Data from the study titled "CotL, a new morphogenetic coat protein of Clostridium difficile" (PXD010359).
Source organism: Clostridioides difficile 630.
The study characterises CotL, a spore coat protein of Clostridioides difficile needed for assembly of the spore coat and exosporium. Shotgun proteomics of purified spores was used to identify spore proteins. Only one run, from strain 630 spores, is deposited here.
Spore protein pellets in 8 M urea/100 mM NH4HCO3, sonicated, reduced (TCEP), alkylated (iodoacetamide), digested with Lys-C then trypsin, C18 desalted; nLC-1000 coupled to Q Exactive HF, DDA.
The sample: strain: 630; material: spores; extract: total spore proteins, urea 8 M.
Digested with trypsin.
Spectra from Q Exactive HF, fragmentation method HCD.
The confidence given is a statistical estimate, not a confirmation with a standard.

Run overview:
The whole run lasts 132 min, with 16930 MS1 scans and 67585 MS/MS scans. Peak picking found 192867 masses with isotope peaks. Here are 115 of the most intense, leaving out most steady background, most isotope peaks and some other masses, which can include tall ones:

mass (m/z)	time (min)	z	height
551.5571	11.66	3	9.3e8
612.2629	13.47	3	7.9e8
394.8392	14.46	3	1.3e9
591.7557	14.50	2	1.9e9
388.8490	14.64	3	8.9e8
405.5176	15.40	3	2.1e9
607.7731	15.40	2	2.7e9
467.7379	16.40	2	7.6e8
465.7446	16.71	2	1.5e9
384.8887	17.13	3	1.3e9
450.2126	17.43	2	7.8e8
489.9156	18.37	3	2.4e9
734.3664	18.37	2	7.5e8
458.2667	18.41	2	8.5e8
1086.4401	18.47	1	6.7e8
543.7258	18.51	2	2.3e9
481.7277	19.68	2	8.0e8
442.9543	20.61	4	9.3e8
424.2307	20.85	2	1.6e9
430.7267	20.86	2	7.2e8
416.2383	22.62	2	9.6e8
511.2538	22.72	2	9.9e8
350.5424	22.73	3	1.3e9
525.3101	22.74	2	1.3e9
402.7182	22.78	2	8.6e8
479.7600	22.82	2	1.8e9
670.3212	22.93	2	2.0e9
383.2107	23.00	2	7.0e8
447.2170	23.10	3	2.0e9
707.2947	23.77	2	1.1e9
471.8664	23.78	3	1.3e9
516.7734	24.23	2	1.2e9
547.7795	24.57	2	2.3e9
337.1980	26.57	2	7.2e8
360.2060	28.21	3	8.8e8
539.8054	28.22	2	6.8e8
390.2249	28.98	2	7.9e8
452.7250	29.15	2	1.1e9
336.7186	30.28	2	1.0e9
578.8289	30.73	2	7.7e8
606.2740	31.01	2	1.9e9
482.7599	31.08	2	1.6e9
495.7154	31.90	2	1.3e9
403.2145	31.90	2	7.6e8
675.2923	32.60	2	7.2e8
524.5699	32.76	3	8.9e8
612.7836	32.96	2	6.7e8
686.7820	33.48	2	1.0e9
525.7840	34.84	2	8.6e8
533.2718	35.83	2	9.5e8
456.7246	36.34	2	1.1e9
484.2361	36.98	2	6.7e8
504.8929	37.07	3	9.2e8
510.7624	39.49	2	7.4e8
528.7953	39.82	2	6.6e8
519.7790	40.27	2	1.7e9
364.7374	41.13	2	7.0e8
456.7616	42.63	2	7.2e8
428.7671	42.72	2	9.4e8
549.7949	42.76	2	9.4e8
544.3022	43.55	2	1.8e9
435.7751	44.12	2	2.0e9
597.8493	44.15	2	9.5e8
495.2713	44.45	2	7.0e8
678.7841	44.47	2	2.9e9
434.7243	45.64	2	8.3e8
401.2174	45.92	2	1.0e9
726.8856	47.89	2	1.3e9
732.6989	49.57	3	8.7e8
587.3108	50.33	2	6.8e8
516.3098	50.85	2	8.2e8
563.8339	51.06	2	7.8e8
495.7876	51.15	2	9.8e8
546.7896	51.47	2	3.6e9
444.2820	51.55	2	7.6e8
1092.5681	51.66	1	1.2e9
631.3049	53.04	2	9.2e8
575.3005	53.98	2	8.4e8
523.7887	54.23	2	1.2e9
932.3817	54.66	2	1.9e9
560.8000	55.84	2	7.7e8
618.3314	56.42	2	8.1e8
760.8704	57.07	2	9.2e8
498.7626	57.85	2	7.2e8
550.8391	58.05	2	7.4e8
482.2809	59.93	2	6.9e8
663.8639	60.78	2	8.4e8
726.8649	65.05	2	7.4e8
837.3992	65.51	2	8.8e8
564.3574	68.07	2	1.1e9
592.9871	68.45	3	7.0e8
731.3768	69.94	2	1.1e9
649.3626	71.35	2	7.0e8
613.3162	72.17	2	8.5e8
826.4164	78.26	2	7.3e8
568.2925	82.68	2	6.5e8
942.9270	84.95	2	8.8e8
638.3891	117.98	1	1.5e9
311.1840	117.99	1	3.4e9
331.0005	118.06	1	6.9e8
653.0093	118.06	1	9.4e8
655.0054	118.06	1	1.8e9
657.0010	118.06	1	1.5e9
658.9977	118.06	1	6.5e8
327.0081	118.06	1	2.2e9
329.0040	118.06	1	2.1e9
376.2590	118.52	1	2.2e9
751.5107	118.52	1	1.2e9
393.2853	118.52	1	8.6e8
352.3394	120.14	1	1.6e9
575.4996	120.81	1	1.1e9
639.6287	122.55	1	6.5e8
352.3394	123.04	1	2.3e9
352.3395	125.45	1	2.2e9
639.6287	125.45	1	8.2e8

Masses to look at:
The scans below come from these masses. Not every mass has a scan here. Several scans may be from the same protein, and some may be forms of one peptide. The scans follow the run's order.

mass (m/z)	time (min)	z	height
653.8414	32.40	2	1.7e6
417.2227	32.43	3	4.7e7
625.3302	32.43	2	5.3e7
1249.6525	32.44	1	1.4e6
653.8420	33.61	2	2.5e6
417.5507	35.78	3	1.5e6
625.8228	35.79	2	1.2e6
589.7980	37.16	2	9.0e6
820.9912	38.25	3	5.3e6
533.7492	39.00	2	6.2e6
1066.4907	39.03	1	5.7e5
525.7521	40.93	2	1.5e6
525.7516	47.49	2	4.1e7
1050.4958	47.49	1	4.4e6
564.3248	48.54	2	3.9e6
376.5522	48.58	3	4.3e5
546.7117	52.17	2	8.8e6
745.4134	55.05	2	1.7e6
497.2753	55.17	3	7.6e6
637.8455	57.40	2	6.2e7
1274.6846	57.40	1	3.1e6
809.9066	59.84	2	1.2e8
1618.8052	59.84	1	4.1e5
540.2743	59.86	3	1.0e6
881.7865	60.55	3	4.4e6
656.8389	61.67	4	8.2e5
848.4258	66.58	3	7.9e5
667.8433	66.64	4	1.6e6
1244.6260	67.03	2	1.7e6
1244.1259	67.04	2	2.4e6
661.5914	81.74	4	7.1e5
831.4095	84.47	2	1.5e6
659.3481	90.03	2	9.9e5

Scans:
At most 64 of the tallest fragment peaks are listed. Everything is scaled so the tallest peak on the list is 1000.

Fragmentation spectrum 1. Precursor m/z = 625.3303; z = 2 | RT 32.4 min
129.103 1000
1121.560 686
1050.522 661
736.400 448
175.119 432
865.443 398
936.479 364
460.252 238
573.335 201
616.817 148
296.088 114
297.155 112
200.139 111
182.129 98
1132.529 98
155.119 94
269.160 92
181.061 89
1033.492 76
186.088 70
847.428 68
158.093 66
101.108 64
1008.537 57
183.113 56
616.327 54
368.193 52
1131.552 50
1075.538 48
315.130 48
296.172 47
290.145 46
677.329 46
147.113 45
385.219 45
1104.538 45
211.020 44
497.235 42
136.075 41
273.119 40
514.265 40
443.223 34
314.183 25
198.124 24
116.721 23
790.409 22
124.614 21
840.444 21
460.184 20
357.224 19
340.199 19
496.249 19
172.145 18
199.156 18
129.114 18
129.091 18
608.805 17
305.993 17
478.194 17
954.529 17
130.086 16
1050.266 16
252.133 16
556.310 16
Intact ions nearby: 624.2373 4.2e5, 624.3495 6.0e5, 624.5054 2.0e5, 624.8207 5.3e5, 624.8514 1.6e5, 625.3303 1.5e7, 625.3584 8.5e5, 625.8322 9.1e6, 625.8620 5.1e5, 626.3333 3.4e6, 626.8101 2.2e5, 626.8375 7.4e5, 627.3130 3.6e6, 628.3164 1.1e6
Putative IDs:
1. KANAEYIGLDR [99%]
Fragment annotation: y10 (1121.560); y9 (1050.522); y6 (736.400); y1 (175.119); y7 (865.443); y8 (936.479); y4 (460.252); y5 (573.335); precursor-17^2+ (616.817); b3-17 (297.155); b2 (200.139); b2-18 (182.129); y9-17 (1033.492); internal AN (186.088); b8 (847.428); y1-17 (158.093); a1 (101.108); b2-17 (183.113); precursor-18^2+ (616.327); b4-17 (368.193); b10 (1075.538); internal NAE (315.130); b3-18 (296.172); y2 (290.145); b6 (677.329); b4 (385.219); y10-17 (1104.538); b5-17 (497.235); Imm-Y (136.075); y2-17 (273.119); b5 (514.265); y4-17 (443.223); b3 (314.183); b7 (790.409); a4 (357.224); b5-18 (496.249); a2 (172.145); Imm-R (129.114); internal NAEY (478.194); y5-17 (556.310)

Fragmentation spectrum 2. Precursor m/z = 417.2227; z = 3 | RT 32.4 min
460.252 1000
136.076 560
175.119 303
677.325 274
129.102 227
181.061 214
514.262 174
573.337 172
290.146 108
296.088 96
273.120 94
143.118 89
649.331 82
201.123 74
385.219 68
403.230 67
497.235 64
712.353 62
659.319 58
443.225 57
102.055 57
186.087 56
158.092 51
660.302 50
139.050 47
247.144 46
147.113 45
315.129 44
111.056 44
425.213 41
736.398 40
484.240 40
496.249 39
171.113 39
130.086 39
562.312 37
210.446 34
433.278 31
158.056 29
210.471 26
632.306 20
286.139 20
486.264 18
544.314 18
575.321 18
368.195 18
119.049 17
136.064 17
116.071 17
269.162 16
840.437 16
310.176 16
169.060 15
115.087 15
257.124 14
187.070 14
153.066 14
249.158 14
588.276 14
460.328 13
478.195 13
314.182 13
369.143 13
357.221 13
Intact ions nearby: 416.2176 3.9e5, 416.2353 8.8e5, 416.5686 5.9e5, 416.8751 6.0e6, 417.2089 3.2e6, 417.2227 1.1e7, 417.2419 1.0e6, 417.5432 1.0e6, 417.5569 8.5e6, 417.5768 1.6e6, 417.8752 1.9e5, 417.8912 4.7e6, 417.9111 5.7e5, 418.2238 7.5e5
Same neutral mass as scan 1, in a different charge state and at about the same time. Recurring here: that scan's b4, b5, b6, y1, y2, y4, y5 and y6.
Putative IDs:
1. KANAEYIGLDR [99%]
Fragment annotation: y4 (460.252); Imm-Y (136.076); y1 (175.119); b6 (677.325); b5 (514.262); y5 (573.337); y2 (290.146); y2-17 (273.120); internal IG-28 (143.118); a6 (649.331); b4 (385.219); y3 (403.230); b5-17 (497.235); b6-18 (659.319); y4-17 (443.225); Imm-E (102.055); internal AN (186.087); y1-17 (158.092); b6-17 (660.302); internal NAE (315.129); y6 (736.398); b5-18 (496.249); internal IG (171.113); internal GLD (286.139); a5 (486.264); b4-17 (368.195); internal ANA (257.124); internal NAEY (478.195); b3 (314.182)

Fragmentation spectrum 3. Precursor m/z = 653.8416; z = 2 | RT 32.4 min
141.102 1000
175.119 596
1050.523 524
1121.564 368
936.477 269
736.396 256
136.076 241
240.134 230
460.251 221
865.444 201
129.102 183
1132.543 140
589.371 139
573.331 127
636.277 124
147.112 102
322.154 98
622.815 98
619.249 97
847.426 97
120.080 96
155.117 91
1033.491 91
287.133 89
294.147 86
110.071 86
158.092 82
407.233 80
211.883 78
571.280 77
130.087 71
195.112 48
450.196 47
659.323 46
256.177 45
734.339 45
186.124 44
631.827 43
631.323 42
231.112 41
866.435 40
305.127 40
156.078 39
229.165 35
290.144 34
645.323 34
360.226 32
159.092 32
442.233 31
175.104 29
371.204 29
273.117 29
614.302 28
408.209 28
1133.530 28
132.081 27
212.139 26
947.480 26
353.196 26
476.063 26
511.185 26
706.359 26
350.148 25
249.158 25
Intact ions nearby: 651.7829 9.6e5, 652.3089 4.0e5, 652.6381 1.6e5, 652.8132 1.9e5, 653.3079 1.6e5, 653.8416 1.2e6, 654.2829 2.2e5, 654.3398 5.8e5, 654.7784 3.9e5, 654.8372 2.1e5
Putative IDs:
1. (cam)-KANAEYIGLDR [50%]
2. K(cam)ANAEYIGLDR [40%]
These differ only in where the modification sits.
Fragment annotation, assuming the first: y1 (175.119); y9 (1050.523); y10 (1121.564); y8 (936.477); y6 (736.396); Imm-Y (136.076); b2-17 (240.134); y4 (460.251); y7 (865.444); b10 (1132.543); y5 (573.331); b7 (847.426); y9-17 (1033.491); y1-17 (158.092); b5 (571.280); b6 (734.339); b1 (186.124); a2 (229.165); y2 (290.144); precursor-17^2+ (645.323); b4 (442.233); b3 (371.204); y2-17 (273.117); b3-18 (353.196)

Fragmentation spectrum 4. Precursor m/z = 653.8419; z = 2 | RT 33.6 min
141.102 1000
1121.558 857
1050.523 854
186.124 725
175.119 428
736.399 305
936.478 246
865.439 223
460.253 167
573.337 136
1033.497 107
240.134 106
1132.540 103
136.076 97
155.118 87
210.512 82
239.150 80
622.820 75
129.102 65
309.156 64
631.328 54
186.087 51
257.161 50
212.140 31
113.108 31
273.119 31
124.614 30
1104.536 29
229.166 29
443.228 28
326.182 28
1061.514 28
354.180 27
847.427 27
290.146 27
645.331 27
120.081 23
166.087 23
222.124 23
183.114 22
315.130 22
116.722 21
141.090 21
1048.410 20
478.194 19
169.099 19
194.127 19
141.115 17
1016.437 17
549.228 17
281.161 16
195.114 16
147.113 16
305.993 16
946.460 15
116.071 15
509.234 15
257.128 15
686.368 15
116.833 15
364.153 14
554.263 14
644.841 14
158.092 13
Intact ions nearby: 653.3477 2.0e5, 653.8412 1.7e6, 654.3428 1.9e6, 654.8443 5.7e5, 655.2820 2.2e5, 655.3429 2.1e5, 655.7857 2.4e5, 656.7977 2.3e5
Putative IDs:
1. (cam)-KANAEYIGLDR [50%]
2. K(cam)ANAEYIGLDR [40%]
These differ only in where the modification sits.
Fragment annotation, assuming the first: y10 (1121.558); y9 (1050.523); b1 (186.124); y1 (175.119); y6 (736.399); y8 (936.478); y7 (865.439); y4 (460.253); y5 (573.337); y9-17 (1033.497); b2-17 (240.134); Imm-Y (136.076); b2-18 (239.150); internal AN (186.087); b2 (257.161); y2-17 (273.119); y10-17 (1104.536); a2 (229.166); y4-17 (443.228); b3-17 (354.180); b7 (847.427); y2 (290.146); precursor-17^2+ (645.331); internal NAE (315.130); internal NAEY (478.194); internal AEY (364.153); b5-17 (554.263); precursor-18^2+ (644.841); y1-17 (158.092)

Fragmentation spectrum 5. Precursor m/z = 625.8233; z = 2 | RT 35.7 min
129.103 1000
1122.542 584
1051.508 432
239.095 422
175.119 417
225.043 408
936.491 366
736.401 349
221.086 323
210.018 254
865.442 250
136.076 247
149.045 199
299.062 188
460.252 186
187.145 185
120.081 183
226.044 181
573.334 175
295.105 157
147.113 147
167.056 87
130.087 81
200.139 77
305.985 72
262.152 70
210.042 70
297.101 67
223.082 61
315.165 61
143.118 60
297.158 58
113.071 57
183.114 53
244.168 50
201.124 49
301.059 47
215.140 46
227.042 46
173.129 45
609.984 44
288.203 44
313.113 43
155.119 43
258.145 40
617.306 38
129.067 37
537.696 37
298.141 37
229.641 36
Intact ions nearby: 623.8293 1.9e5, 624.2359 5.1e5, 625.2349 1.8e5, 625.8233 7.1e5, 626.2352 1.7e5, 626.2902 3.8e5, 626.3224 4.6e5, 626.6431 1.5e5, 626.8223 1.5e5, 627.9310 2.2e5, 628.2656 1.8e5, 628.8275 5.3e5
Against scan 2, the neutral mass is about 0.99 Da heavier. Recurring here: that scan's y1, y4, y5 and y6. Shifted by that mass: scan 2's b3 to 315.165.
Putative IDs:
1. KAN(deam)AEYIGLDR [99%]
Fragment annotation: y10 (1122.542); y9 (1051.508); y1 (175.119); y8 (936.491); y6 (736.401); y7 (865.442); Imm-Y (136.076); y4 (460.252); y5 (573.334); b2 (200.139); b3 (315.165); b3-18 (297.158); b2-17 (183.114); precursor-17^2+ (617.306); b3-17 (298.141)

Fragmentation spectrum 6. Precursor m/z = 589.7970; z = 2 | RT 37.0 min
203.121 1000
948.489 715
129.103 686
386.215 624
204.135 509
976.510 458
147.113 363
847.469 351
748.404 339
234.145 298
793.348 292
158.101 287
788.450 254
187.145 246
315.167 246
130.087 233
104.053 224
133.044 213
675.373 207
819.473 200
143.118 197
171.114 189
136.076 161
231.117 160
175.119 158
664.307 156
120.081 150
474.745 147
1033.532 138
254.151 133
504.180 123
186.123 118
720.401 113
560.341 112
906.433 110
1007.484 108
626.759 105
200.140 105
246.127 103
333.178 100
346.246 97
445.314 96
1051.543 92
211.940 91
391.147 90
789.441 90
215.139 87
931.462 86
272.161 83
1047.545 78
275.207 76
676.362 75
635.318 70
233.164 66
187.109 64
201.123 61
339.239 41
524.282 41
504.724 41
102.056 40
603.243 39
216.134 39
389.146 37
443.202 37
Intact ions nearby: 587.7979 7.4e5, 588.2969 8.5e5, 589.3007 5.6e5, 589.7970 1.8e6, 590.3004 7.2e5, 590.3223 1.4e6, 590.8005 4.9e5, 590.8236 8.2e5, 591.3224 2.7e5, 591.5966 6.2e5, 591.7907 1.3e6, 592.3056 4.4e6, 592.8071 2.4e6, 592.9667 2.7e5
Putative IDs:
1. MVC(cam)LDDVAKK [99%]
Fragment annotation: a2 (203.121); y8 (948.489); y1-18 (129.103); y7-17^2+ (386.215); y1 (147.113); y7 (788.450); y1-17 (130.087); Imm-M (104.053); Imm-C(cam) (133.044); y6 (675.373); b2 (231.117); y8^2+ (474.745); internal C(cam)LDD (504.180); y5 (560.341); y3 (346.246); y4 (445.314); b3 (391.147); y8-17 (931.462); y5-17^2+ (272.161); y9 (1047.545); y2 (275.207); y9^2+ (524.282)

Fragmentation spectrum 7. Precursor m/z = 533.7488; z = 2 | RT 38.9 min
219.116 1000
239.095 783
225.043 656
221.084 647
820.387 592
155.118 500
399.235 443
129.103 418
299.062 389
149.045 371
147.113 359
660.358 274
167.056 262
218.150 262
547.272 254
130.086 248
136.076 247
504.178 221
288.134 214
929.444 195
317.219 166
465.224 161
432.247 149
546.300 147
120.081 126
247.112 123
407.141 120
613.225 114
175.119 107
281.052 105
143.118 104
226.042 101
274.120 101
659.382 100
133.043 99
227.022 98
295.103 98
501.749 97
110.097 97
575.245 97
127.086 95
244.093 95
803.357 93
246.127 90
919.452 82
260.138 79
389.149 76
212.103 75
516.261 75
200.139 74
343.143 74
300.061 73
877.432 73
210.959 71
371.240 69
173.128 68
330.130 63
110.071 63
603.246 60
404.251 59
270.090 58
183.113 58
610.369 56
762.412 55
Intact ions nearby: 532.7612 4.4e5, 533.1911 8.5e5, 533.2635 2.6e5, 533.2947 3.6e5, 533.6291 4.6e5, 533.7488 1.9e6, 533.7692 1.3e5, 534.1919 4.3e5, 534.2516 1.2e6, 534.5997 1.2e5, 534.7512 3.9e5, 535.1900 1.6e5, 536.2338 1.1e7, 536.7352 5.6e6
Putative IDs:
1. M(ox)VC(cam)LDDVAK [99%]
Fragment annotation: a2 (219.116); y7 (820.387); y1-18 (129.103); y1 (147.113); y6 (660.358); y2 (218.150); y5 (547.272); y1-17 (130.086); internal C(cam)LDD (504.178); y3 (317.219); y4 (432.247); b2 (247.112); b3 (407.141); Imm-C(cam) (133.043); precursor-64^2+ (501.749); y7-17 (803.357); y8 (919.452); internal C(cam)LD (389.149); y2-18 (200.139); b3-64 (343.143); internal DDV (330.130); b2-64 (183.113)

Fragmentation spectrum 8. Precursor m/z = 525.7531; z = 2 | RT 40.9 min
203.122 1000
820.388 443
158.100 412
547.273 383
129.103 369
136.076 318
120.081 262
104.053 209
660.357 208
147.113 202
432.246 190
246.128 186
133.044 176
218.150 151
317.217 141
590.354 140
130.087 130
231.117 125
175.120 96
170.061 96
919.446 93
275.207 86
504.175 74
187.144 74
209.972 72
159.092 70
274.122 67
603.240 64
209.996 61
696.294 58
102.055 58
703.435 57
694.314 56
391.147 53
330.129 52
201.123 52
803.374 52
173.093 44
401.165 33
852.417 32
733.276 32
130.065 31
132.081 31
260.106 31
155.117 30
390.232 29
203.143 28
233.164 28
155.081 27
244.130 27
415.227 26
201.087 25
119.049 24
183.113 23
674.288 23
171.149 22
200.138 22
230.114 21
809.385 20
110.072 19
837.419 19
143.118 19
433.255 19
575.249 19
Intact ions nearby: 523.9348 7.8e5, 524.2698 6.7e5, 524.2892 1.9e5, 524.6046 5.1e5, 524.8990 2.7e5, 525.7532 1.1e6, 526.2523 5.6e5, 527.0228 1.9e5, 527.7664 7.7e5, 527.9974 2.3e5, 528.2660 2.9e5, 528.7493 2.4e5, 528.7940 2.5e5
Against scan 7, this peptide measures about 15.99 Da lighter. Shared peaks include that scan's y1, y2, y3, y4, y5, y6 and y7. Shifted by that mass: that scan's b2 to 231.117, b3 to 391.147.
Putative IDs:
1. MVC(cam)LDDVAK [99%]
Fragment annotation: a2 (203.122); y7 (820.388); y5 (547.273); y1-18 (129.103); Imm-M (104.053); y6 (660.357); y1 (147.113); y4 (432.246); internal C(cam)L-28 (246.128); Imm-C(cam) (133.044); y2 (218.150); y3 (317.217); y1-17 (130.087); b2 (231.117); internal C(cam)LDD (504.175); internal C(cam)L (274.122); b3 (391.147); internal DDV (330.129); y2-17 (201.123); internal DDVA (401.165); internal VC(cam) (260.106); y2-18 (200.138)

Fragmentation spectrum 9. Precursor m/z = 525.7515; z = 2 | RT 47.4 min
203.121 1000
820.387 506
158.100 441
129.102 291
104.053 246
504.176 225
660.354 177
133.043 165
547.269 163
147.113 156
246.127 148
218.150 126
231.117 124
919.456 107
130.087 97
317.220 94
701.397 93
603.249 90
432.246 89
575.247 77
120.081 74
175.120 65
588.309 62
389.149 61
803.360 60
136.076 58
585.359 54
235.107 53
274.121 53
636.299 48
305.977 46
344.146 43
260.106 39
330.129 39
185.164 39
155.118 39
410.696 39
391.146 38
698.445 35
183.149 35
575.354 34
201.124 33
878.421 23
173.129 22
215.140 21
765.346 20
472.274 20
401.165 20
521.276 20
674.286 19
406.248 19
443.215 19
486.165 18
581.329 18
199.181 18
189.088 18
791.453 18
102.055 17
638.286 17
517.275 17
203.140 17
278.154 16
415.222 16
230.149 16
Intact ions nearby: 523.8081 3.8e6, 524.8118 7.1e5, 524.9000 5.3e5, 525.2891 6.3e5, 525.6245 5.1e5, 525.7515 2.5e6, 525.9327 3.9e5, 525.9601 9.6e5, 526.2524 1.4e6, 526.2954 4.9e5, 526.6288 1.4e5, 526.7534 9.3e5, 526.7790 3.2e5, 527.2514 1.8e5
The same precursor as scan 8, but 6 min later. The peaks in common include scan 8's b3, y1, y2, y3, y4, y5, y6 and y7.
Putative IDs:
1. MVC(cam)LDDVAK [99%]
Fragment annotation: a2 (203.121); y7 (820.387); y1-18 (129.102); Imm-M (104.053); internal C(cam)LDD (504.176); y6 (660.354); Imm-C(cam) (133.043); y5 (547.269); y1 (147.113); internal C(cam)L-28 (246.127); y2 (218.150); b2 (231.117); y8 (919.456); y1-17 (130.087); y3 (317.220); y4 (432.246); internal C(cam)LD (389.149); y7-17 (803.360); internal C(cam)L (274.121); internal LDD (344.146); internal VC(cam) (260.106); internal DDV (330.129); y7^2+ (410.696); b3 (391.146); y2-17 (201.124); internal DDVA (401.165); internal LDDV (443.215); y4-17 (415.222)
Another precursor seems to contribute: TKELIILEDDMKK (3+), giving b2 (230.149); y3 (406.248); b4 (472.274); y4 (521.276); b5 (585.359); y5 (636.299); b6 (698.445); y6 (765.346)

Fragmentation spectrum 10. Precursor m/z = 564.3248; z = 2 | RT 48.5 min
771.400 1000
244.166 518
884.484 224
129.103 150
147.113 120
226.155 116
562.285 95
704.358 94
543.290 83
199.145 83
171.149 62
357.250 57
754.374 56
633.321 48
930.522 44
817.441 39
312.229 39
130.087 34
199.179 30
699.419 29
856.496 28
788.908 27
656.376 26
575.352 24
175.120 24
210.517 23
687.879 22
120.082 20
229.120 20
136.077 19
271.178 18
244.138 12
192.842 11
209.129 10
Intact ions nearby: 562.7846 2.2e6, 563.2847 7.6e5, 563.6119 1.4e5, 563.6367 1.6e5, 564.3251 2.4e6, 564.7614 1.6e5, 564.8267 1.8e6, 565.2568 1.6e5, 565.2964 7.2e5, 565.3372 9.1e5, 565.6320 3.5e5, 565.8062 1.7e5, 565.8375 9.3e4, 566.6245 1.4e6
Putative IDs:
1. RGSIEIDIPK [99%]
Fragment annotation: b7 (771.400); y2 (244.166); b8 (884.484); y1-18 (129.103); y1 (147.113); y2-18 (226.155); b5 (543.290); y3 (357.250); b7-17 (754.374); y1-17 (130.087); b6 (656.376); internal ID (229.120)
Another precursor seems to contribute: VVLIAAPSSSGK (2+), giving b2 (199.145); b3 (312.229); y6 (562.285); y7 (633.321); y8 (704.358); y9 (817.441); y10 (930.522)

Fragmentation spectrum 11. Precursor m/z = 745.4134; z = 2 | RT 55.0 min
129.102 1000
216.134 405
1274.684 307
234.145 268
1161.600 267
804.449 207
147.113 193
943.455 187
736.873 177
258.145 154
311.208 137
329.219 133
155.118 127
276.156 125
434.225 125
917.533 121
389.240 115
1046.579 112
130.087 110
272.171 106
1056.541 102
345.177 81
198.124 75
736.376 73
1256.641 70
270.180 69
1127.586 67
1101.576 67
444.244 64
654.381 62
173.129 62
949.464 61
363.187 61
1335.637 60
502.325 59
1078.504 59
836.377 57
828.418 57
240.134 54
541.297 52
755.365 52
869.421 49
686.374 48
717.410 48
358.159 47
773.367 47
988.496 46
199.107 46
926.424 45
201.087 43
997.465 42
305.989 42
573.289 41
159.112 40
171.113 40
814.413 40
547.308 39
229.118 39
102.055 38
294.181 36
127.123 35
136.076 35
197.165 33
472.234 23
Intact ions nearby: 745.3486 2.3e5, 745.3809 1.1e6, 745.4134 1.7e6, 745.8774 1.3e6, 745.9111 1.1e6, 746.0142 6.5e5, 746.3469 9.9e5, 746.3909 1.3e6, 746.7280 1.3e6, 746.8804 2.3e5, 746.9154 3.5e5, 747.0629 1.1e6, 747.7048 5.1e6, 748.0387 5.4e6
Putative IDs:
1. SKLDELSNTLIEK [90%]
Fragment annotation: y1-18 (129.102); b2 (216.134); y11 (1274.684); y10 (1161.600); y7 (804.449); y1 (147.113); y2-18 (258.145); b3-18 (311.208); b3 (329.219); y2 (276.156); y8 (917.533); y3 (389.240); y9 (1046.579); y1-17 (130.087); b2-18 (198.124); b10 (1101.576); b4 (444.244); y4 (502.325); b6 (686.374); y6 (717.410); internal LDE (358.159); b9 (988.496); b2-17 (199.107); b5 (573.289); internal LD (229.118); Imm-E (102.055)

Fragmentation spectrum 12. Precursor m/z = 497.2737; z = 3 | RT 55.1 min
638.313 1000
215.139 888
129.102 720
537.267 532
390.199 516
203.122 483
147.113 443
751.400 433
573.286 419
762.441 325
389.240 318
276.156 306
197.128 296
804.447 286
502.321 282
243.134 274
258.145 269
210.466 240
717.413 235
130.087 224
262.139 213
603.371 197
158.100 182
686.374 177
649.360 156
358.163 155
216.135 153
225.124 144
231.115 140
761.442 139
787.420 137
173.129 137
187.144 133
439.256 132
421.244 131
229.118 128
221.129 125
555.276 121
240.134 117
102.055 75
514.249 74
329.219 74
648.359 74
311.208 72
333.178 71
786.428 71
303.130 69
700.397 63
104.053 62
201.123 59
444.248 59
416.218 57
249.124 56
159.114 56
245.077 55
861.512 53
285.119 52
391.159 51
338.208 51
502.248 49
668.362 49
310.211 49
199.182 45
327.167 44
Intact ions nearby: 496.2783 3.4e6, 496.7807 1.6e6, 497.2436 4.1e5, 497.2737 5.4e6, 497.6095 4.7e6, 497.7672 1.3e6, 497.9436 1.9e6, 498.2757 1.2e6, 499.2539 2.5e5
Same neutral mass as scan 11, in a different charge state and at about the same time. The peaks in common include scan 11's b5, b6, y1, y2, y3, y4, y6 and y7.
Putative IDs:
1. SKLDELSNTLIEK [99%]
Fragment annotation: y1-18 (129.102); y1 (147.113); b5 (573.286); y3 (389.240); y2 (276.156); y7 (804.447); y4 (502.321); y2-18 (258.145); y6 (717.413); y1-17 (130.087); y5 (603.371); b6 (686.374); internal LDE (358.163); b2 (216.135); y7-17 (787.420); b5-18 (555.276); Imm-E (102.055); b3 (329.219); b3-18 (311.208); y7-18 (786.428); internal SNT (303.130); y6-17 (700.397); b4 (444.248); internal LSNT (416.218); internal SNT-18 (285.119); b6-18 (668.362)

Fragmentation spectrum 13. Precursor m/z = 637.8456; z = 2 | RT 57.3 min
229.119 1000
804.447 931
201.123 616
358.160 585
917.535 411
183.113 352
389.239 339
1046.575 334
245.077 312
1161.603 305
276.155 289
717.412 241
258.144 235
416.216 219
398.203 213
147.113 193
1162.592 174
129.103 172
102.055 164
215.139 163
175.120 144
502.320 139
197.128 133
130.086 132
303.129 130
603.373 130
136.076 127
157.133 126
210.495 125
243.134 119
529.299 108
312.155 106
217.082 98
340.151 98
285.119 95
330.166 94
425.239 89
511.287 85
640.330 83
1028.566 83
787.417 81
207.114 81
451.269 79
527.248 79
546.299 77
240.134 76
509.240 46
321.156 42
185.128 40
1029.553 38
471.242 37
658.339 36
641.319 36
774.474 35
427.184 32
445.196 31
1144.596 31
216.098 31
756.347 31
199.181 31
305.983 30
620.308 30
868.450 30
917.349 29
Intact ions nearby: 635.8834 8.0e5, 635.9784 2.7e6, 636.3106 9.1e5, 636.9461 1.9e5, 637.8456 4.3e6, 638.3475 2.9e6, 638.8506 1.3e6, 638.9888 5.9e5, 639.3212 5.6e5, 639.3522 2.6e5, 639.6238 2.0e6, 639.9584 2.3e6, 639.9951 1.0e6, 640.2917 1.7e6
Relative to scan 12, the neutral mass is about 215.12 Da lighter. Recurring here: that scan's y1, y2, y3, y4, y5, y6 and y7. Shifted by that mass: scan 12's b4 to 229.119 (b2 here), b5 to 358.160 (b3 here), b6 to 471.242 (b4 here).
Putative IDs:
1. LDELSNTLIEK [99%]
Fragment annotation: b2 (229.119); y7 (804.447); a2 (201.123); b3 (358.160); y8 (917.535); y3 (389.239); y9 (1046.575); internal DE (245.077); y10 (1161.603); y2 (276.155); y6 (717.412); y2-18 (258.144); internal LSNT (416.216); y1 (147.113); y1-18 (129.103); Imm-E (102.055); internal TL (215.139); y4 (502.320); internal TL-18 (197.128); y1-17 (130.086); internal SNT (303.129); y5 (603.373); internal EL (243.134); internal DE-28 (217.082); b3-18 (340.151); internal SNT-18 (285.119); a3 (330.166); y9-18 (1028.566); y7-17 (787.417); y9-17 (1029.553); b4 (471.242); internal DELS (445.196); internal NT (216.098); b7-17 (756.347); b8-18 (868.450)

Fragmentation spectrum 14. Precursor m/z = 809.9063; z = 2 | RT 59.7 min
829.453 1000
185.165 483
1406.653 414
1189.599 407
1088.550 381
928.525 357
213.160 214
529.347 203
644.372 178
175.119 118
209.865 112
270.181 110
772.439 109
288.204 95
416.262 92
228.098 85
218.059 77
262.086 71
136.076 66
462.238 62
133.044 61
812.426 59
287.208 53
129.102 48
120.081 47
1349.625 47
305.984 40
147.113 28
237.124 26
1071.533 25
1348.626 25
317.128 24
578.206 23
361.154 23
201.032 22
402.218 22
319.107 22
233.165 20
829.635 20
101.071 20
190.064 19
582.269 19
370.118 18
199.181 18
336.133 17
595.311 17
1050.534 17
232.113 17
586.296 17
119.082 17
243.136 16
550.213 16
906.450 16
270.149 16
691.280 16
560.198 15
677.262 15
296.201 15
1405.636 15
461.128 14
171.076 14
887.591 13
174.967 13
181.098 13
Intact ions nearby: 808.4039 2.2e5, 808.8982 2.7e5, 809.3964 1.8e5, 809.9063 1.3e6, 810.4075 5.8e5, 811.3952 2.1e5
Putative IDs:
1. LVGC(cam)TC(cam)VGQDLQLR [99%]
Fragment annotation: y7 (829.453); a2 (185.165); y12 (1406.653); y10 (1189.599); y9 (1088.550); y8 (928.525); b2 (213.160); y4 (529.347); y5 (644.372); y1 (175.119); b3 (270.181); y6 (772.439); y2 (288.204); y3 (416.262); internal GC(cam) (218.059); internal C(cam)T (262.086); Imm-C(cam) (133.044); y7-17 (812.426); y11 (1349.625); y9-17 (1071.533); internal VGC(cam) (317.128); internal TC(cam)V (361.154); internal GC(cam)T (319.107); Imm-Q (101.071); internal GC(cam)-28 (190.064); y10^2+ (595.311); y10-18^2+ (586.296)

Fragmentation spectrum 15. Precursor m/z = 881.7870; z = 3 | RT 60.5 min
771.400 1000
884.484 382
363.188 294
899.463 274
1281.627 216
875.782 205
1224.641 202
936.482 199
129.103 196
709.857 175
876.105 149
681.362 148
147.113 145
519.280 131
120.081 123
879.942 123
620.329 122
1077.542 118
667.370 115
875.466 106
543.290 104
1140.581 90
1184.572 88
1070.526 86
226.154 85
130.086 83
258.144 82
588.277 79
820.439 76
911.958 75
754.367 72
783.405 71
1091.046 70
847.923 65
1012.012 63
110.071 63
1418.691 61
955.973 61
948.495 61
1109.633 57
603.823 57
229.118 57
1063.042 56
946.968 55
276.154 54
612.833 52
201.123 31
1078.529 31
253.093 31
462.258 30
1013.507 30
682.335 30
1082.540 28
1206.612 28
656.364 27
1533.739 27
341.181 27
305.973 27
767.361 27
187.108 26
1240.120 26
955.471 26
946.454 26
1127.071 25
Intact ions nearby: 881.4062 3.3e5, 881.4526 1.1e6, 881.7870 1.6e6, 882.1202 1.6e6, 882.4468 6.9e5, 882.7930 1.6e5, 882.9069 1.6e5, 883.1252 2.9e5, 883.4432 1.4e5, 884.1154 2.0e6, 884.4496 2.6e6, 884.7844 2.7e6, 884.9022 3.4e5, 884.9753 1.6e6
Putative IDs:
1. RGSIEIDIPKDHGFEQSLTGVSEK with an M+1 precursor [99%]
Fragment annotation: b7 (771.400); b8 (884.484); y3 (363.188); y12 (1281.627); precursor-17^3+ (875.782); b11 (1224.641); y17^2+ (936.482); y1-18 (129.103); y13^2+ (709.857); b12^2+ (681.362); y1 (147.113); y5 (519.280); Imm-F (120.081); y16^2+ (879.942); y6 (620.329); y10 (1077.542); precursor-18^3+ (875.466); b5 (543.290); b21^2+ (1140.581); internal PK (226.154); y1-17 (130.086); y2-18 (258.144); y8 (820.439); b16^2+ (911.958); b7-17 (754.367); b14^2+ (783.405); b20^2+ (1091.046); b15^2+ (847.923); b18^2+ (1012.012); Imm-H (110.071); y13 (1418.691); b17^2+ M+1 (955.973); y9 (948.495); b10 (1109.633); b11-18^2+ (603.823); internal ID (229.118); b17-17^2+ (946.968); y2 (276.154); b11^2+ (612.833); internal SI (201.123); internal DH (253.093); y4 (462.258); internal PKDHGF (682.335); b20-17^2+ (1082.540); y11-18 (1206.612); b6 (656.364); y14 (1533.739); internal PKD (341.181); y14^2+ (767.361); internal VS (187.108); b23-17^2+ (1240.120); b17^2+ (955.471); b17-18^2+ (946.454)

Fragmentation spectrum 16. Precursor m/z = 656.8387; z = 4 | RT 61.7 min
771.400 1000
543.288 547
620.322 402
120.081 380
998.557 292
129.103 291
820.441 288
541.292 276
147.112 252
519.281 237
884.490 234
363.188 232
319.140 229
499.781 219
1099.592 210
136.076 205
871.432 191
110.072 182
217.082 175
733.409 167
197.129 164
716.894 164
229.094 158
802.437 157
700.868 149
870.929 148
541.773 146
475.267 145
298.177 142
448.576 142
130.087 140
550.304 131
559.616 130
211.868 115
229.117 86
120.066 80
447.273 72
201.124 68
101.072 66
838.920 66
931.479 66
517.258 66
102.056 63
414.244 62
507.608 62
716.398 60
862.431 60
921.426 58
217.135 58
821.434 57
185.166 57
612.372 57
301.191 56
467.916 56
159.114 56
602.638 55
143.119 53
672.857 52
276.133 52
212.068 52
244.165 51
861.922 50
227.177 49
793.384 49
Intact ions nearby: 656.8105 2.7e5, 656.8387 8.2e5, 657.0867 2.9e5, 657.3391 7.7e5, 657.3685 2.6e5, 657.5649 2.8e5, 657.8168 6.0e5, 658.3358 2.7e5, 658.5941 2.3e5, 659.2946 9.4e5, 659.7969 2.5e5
Compared with scan 10, this peptide measures about 1496.69 Da heavier. Recurring here: scan 10's b5, b7, b8 and y1.
Putative IDs:
1. RGSIEIDIPKD(-h2o)HGFEQSLTGVSEK [80%]
Fragment annotation: b7 (771.400); b5 (543.288); y6 (620.322); Imm-F (120.081); y1-18 (129.103); y8 (820.441); y1 (147.112); y5 (519.281); b8 (884.490); y3 (363.188); y16^2+ M+1 (871.432); Imm-H (110.072); internal SE (217.082); y7 (733.409); y8-18 (802.437); b13^2+ (700.868); y16^2+ (870.929); b12^3+ (448.576); y1-17 (130.087); b15^3+ (559.616); internal ID (229.117); internal SI (201.124); Imm-Q (101.072); b15^2+ (838.920); y9-17 (931.479); Imm-E (102.056); b4 (414.244); y16-17^2+ (862.431); y16-18^2+ (861.922)

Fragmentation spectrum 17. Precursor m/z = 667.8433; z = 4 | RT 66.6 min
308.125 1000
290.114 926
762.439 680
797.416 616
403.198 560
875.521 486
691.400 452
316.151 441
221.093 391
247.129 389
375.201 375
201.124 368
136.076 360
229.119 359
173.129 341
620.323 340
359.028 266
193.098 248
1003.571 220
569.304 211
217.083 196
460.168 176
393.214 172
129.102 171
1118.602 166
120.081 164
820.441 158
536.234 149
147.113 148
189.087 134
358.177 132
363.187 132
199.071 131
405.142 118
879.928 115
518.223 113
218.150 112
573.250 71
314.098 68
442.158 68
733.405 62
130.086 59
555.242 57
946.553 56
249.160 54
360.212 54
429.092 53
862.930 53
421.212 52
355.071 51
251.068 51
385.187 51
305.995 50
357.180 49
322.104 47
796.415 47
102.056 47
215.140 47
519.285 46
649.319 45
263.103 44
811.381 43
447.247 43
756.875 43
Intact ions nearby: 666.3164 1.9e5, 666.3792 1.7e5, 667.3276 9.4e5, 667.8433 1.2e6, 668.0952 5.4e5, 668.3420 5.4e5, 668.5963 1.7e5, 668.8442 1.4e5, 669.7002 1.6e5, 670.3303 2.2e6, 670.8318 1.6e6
Putative IDs:
1. (+26)-RGSIEIDIPKDHGFEQSLTGVSEK [30%]
Fragment annotation: b7 (797.416); y6 (620.323); b5 (569.304); y1-18 (129.102); Imm-F (120.081); y8 (820.441); y1 (147.113); y3 (363.187); y16^2+ (879.928); y7 (733.405); y1-17 (130.086); b14^2+ (796.415); Imm-E (102.056)

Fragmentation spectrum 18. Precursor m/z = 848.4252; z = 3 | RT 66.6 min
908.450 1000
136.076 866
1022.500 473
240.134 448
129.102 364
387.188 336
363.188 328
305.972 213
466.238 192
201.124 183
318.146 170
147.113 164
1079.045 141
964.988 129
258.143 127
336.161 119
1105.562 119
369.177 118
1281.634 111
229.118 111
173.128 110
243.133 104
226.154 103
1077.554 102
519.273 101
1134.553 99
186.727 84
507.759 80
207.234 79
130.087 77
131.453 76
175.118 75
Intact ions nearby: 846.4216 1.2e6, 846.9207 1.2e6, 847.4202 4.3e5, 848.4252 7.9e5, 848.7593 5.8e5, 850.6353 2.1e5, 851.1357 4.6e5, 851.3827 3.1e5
Putative IDs:
1. GSIEIDIPKDH(cam)GFEQSLTGVSEK [45%]
2. GSIEIDIPK(cam)DHGFEQSLTGVSEK [25%]
These differ only in where the modification sits.
Fragment annotation, assuming the first: y16^2+ (908.450); y18^2+ (1022.500); b3-18 (240.134); y1-18 (129.102); b4 (387.188); y3 (363.188); y9-17^2+ (466.238); internal SI (201.124); y1 (147.113); y19^2+ (1079.045); y17^2+ (964.988); b3 (258.143); b4-18 (369.177); y12 (1281.634); internal ID (229.118); internal SI-28 (173.128); internal IE (243.133); internal PK (226.154); y10 (1077.554); y5 (519.273); b21^2+ (1134.553); y1-17 (130.087)

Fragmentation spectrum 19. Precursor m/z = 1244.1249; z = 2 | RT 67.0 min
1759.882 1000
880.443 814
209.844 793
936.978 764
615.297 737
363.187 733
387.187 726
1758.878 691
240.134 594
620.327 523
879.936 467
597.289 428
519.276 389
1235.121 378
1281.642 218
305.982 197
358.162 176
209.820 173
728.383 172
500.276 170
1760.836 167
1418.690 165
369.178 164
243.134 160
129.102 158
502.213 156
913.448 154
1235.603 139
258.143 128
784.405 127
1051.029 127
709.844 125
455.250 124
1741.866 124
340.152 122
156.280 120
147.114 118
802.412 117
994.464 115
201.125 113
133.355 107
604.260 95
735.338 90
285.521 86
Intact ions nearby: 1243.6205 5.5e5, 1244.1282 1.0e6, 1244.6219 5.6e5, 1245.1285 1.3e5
Putative IDs:
1. GSIEIDIPKDHGFEQSLTGVSEK with an M+1 precursor [99%]
Fragment annotation: y16 M+1 (1759.882); y16^2+ M+1 (880.443); b6 (615.297); y3 (363.187); b4 (387.187); y16 (1758.878); b3-18 (240.134); y6 (620.327); y16^2+ (879.936); b6-18 (597.289); y5 (519.276); precursor-17^2+ (1235.121); y12 (1281.642); internal EID (358.162); b7 (728.383); b5 (500.276); y13 (1418.690); b4-18 (369.178); internal IE (243.134); y1-18 (129.102); b3 (258.143); y13^2+ (709.844); y16-17 (1741.866); internal EID-18 (340.152); y1 (147.114); internal SI (201.125)

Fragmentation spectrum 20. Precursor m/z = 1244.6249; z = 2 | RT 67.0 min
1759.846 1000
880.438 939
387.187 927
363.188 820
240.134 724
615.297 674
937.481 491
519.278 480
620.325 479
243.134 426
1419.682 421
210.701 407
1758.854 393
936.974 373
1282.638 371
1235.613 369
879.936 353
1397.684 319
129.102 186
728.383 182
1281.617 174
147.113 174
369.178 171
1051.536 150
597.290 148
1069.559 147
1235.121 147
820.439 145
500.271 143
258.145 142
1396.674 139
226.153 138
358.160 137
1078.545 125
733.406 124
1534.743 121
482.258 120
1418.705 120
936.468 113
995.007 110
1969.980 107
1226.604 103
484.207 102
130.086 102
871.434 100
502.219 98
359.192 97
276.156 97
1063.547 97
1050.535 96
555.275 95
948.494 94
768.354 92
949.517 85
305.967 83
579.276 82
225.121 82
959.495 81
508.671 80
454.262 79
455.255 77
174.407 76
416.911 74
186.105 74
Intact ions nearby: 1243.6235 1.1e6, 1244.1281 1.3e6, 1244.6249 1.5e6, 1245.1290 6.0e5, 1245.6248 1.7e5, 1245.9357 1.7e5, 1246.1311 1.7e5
Putative IDs:
1. GSIEIDIPKDHGFEQSLTGVSEK with an M+2 precursor [99%]
Fragment annotation: y16 M+1 (1759.846); y16^2+ M+1 (880.438); b4 (387.187); y3 (363.188); b3-18 (240.134); b6 (615.297); y17^2+ M+2 (937.481); y5 (519.278); y6 (620.325); internal IE (243.134); y16 (1758.854); y17^2+ M+1 (936.974); precursor-17^2+ M+1 (1235.613); y16^2+ (879.936); y1-18 (129.102); b7 (728.383); y12 (1281.617); y1 (147.113); b4-18 (369.178); b10-17 (1051.536); b6-18 (597.290); precursor-17^2+ (1235.121); y8 (820.439); b5 (500.271); b3 (258.145); internal PK (226.153); internal EID (358.160); y7 (733.406); b5-18 (482.258); y13 (1418.705); y17^2+ (936.468); y1-17 (130.086); a4 (359.192); y2 (276.156); y19^2+ (1050.535); y9 (948.494); internal IE-18 (225.121)

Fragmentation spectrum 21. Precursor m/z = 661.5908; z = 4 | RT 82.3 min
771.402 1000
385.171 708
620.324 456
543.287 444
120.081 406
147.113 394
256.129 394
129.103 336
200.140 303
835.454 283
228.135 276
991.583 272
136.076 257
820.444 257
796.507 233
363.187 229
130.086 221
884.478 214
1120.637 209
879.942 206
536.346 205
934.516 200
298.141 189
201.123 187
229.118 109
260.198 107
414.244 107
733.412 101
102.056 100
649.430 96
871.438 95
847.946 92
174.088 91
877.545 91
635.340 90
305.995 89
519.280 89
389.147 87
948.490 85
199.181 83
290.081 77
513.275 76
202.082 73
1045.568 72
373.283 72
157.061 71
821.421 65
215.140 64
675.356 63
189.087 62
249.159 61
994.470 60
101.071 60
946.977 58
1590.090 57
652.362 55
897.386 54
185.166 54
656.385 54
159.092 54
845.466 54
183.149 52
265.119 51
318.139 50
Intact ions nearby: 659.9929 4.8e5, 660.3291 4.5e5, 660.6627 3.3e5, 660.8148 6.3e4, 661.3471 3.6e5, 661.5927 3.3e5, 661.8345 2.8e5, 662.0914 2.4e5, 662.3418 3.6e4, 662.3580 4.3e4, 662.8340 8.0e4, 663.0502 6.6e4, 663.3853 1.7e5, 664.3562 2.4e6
Putative IDs:
1. RGSIEIDIPKDHGFEQSLTGVSEK with an M+1 precursor [99%]
Fragment annotation: b7 (771.402); y6 (620.324); b5 (543.287); Imm-F (120.081); y1 (147.113); y1-18 (129.103); y8 (820.444); y3 (363.187); y1-17 (130.086); b8 (884.478); y16^2+ (879.942); internal SI (201.123); internal ID (229.118); b4 (414.244); y7 (733.412); Imm-E (102.056); y16-17^2+ (871.438); y5 (519.280); y9 (948.490); internal LT (215.140); Imm-Q (101.071); b17-17^2+ (946.977); b6 (656.385)

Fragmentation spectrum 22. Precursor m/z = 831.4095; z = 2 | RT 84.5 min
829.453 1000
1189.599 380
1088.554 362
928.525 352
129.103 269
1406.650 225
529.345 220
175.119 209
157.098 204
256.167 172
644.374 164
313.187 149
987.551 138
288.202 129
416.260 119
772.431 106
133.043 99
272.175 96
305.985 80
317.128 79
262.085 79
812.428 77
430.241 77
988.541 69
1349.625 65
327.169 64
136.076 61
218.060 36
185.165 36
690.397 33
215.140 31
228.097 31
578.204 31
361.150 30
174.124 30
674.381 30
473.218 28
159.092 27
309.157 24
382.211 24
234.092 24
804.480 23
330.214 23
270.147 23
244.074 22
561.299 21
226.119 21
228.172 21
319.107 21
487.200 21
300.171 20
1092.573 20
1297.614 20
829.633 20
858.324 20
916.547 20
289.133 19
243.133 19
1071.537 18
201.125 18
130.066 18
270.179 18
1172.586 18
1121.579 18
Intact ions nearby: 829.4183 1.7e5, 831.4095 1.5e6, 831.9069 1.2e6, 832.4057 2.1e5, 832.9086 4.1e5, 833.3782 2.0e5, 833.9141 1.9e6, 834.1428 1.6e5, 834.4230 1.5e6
Relative to scan 14, the neutral mass is about 43.01 Da heavier. Recurring here: that scan's y5, y6, y7, y8, y9, y10, y11 and y12. Shifted by that mass: that scan's b2 to 256.167, b3 to 313.187.
Putative IDs:
1. (carb)-LVGC(cam)TC(cam)VGQDLQLR [90%]
Fragment annotation: y7 (829.453); y10 (1189.599); y9 (1088.554); y8 (928.525); a1 (129.103); y12 (1406.650); y4 (529.345); y1 (175.119); b1 (157.098); b2 (256.167); y5 (644.374); b3 (313.187); y2 (288.202); y3 (416.260); y6 (772.431); Imm-C(cam) (133.043); internal VGC(cam) (317.128); internal C(cam)T (262.085); y7-17 (812.428); y11 (1349.625); internal GC(cam) (218.060); b4 (473.218); internal C(cam)T-28 (234.092); internal C(cam)T-18 (244.074); a2 (228.172); internal GC(cam)T (319.107); y9-17 (1071.537); y10-17 (1172.586)

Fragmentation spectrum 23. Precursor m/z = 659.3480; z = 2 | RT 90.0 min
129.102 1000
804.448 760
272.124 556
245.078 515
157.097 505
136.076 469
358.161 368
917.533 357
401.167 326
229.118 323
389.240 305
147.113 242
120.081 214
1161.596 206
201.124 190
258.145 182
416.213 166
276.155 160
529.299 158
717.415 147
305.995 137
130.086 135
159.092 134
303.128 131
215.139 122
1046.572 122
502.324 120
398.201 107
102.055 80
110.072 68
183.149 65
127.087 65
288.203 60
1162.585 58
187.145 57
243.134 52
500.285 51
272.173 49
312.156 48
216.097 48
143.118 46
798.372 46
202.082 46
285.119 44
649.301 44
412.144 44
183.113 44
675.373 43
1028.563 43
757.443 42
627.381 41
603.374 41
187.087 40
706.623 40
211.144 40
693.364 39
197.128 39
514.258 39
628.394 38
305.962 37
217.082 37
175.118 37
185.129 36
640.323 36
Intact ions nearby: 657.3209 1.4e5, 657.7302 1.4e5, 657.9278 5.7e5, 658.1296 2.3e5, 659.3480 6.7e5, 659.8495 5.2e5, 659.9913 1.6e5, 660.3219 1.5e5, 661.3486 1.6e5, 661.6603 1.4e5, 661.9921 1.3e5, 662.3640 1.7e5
Compared with scan 13, this peptide measures about 43.00 Da heavier. The peaks in common include scan 13's y3, y4, y5, y6, y7, y8, y9 and y10. Moved by the same mass: scan 13's b2 to 272.124, b3 to 401.167.
Putative IDs:
1. (carb)-LDELSNTLIEK [85%]
Fragment annotation: a1 (129.102); y7 (804.448); b2 (272.124); internal DE (245.078); b1 (157.097); internal DEL (358.161); y8 (917.533); b3 (401.167); y3 (389.240); y1 (147.113); y10 (1161.596); internal LS (201.124); y2-18 (258.145); internal LSNT (416.213); y2 (276.155); y6 (717.415); y1-17 (130.086); internal SNT (303.128); internal TL (215.139); y9 (1046.572); y4 (502.324); Imm-E (102.055); internal TL-28 (187.145); internal EL (243.134); internal NT (216.097); b7-18 (798.372); internal SN (202.082); internal SNT-18 (285.119); internal LS-18 (183.113); y9-18 (1028.563); y5 (603.374); internal TL-18 (197.128); internal DE-28 (217.082)

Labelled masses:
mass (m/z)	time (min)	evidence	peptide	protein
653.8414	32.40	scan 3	(cam)-KANAEYIGLDR (site uncertain)	cooS
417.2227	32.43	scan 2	KANAEYIGLDR	cooS
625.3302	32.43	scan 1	KANAEYIGLDR	cooS
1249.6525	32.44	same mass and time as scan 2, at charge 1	KANAEYIGLDR	cooS
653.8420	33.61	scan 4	(cam)-KANAEYIGLDR (site uncertain)	cooS
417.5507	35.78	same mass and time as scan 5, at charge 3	KAN(deam)AEYIGLDR	cooS
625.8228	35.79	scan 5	KAN(deam)AEYIGLDR	cooS
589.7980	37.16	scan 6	MVC(cam)LDDVAKK	cooS
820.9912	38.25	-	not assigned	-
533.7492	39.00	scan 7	M(ox)VC(cam)LDDVAK	cooS
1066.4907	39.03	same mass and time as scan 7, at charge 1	M(ox)VC(cam)LDDVAK	cooS
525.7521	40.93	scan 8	MVC(cam)LDDVAK	cooS
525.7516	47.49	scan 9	MVC(cam)LDDVAK	cooS
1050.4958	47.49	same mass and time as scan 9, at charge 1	MVC(cam)LDDVAK	cooS
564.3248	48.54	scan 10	RGSIEIDIPK	cooS
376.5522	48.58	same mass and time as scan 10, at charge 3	RGSIEIDIPK	cooS
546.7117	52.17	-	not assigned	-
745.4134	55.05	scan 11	SKLDELSNTLIEK	cooS
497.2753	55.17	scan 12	SKLDELSNTLIEK	cooS
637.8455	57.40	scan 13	LDELSNTLIEK	cooS
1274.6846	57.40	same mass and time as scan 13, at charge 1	LDELSNTLIEK	cooS
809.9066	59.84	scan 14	LVGC(cam)TC(cam)VGQDLQLR	cooS
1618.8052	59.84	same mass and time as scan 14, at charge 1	LVGC(cam)TC(cam)VGQDLQLR	cooS
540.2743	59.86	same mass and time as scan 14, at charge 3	LVGC(cam)TC(cam)VGQDLQLR	cooS
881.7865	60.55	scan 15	RGSIEIDIPKDHGFEQSLTGVSEK with an M+1 precursor	cooS
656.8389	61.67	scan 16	RGSIEIDIPKD(-h2o)HGFEQSLTGVSEK (uncertain)	cooS, if the peptide is right
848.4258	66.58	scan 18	GSIEIDIPKDH(cam)GFEQSLTGVSEK (only a guess)	cooS, if the peptide is right
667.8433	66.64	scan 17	(+26)-RGSIEIDIPKDHGFEQSLTGVSEK (only a guess)	cooS, if the peptide is right
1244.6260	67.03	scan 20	GSIEIDIPKDHGFEQSLTGVSEK with an M+2 precursor	cooS
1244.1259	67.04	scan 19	GSIEIDIPKDHGFEQSLTGVSEK with an M+1 precursor	cooS
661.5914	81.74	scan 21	RGSIEIDIPKDHGFEQSLTGVSEK with an M+1 precursor	cooS
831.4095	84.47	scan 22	(carb)-LVGC(cam)TC(cam)VGQDLQLR	cooS
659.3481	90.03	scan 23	(carb)-LDELSNTLIEK	cooS

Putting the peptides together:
- Scans 1, 2, 3, 4, 5, 6, 7, 8, 9, 10, 11, 12, 13, 14, 15, 19, 20, 21, 22 and 23: 9 peptides of Carbon monoxide dehydrogenase (cooS, Q18CR1). These scans cover residues 286-299, 351-383 and 392-415 of its 633 residues. Scans 16, 17 and 18 may belong here too.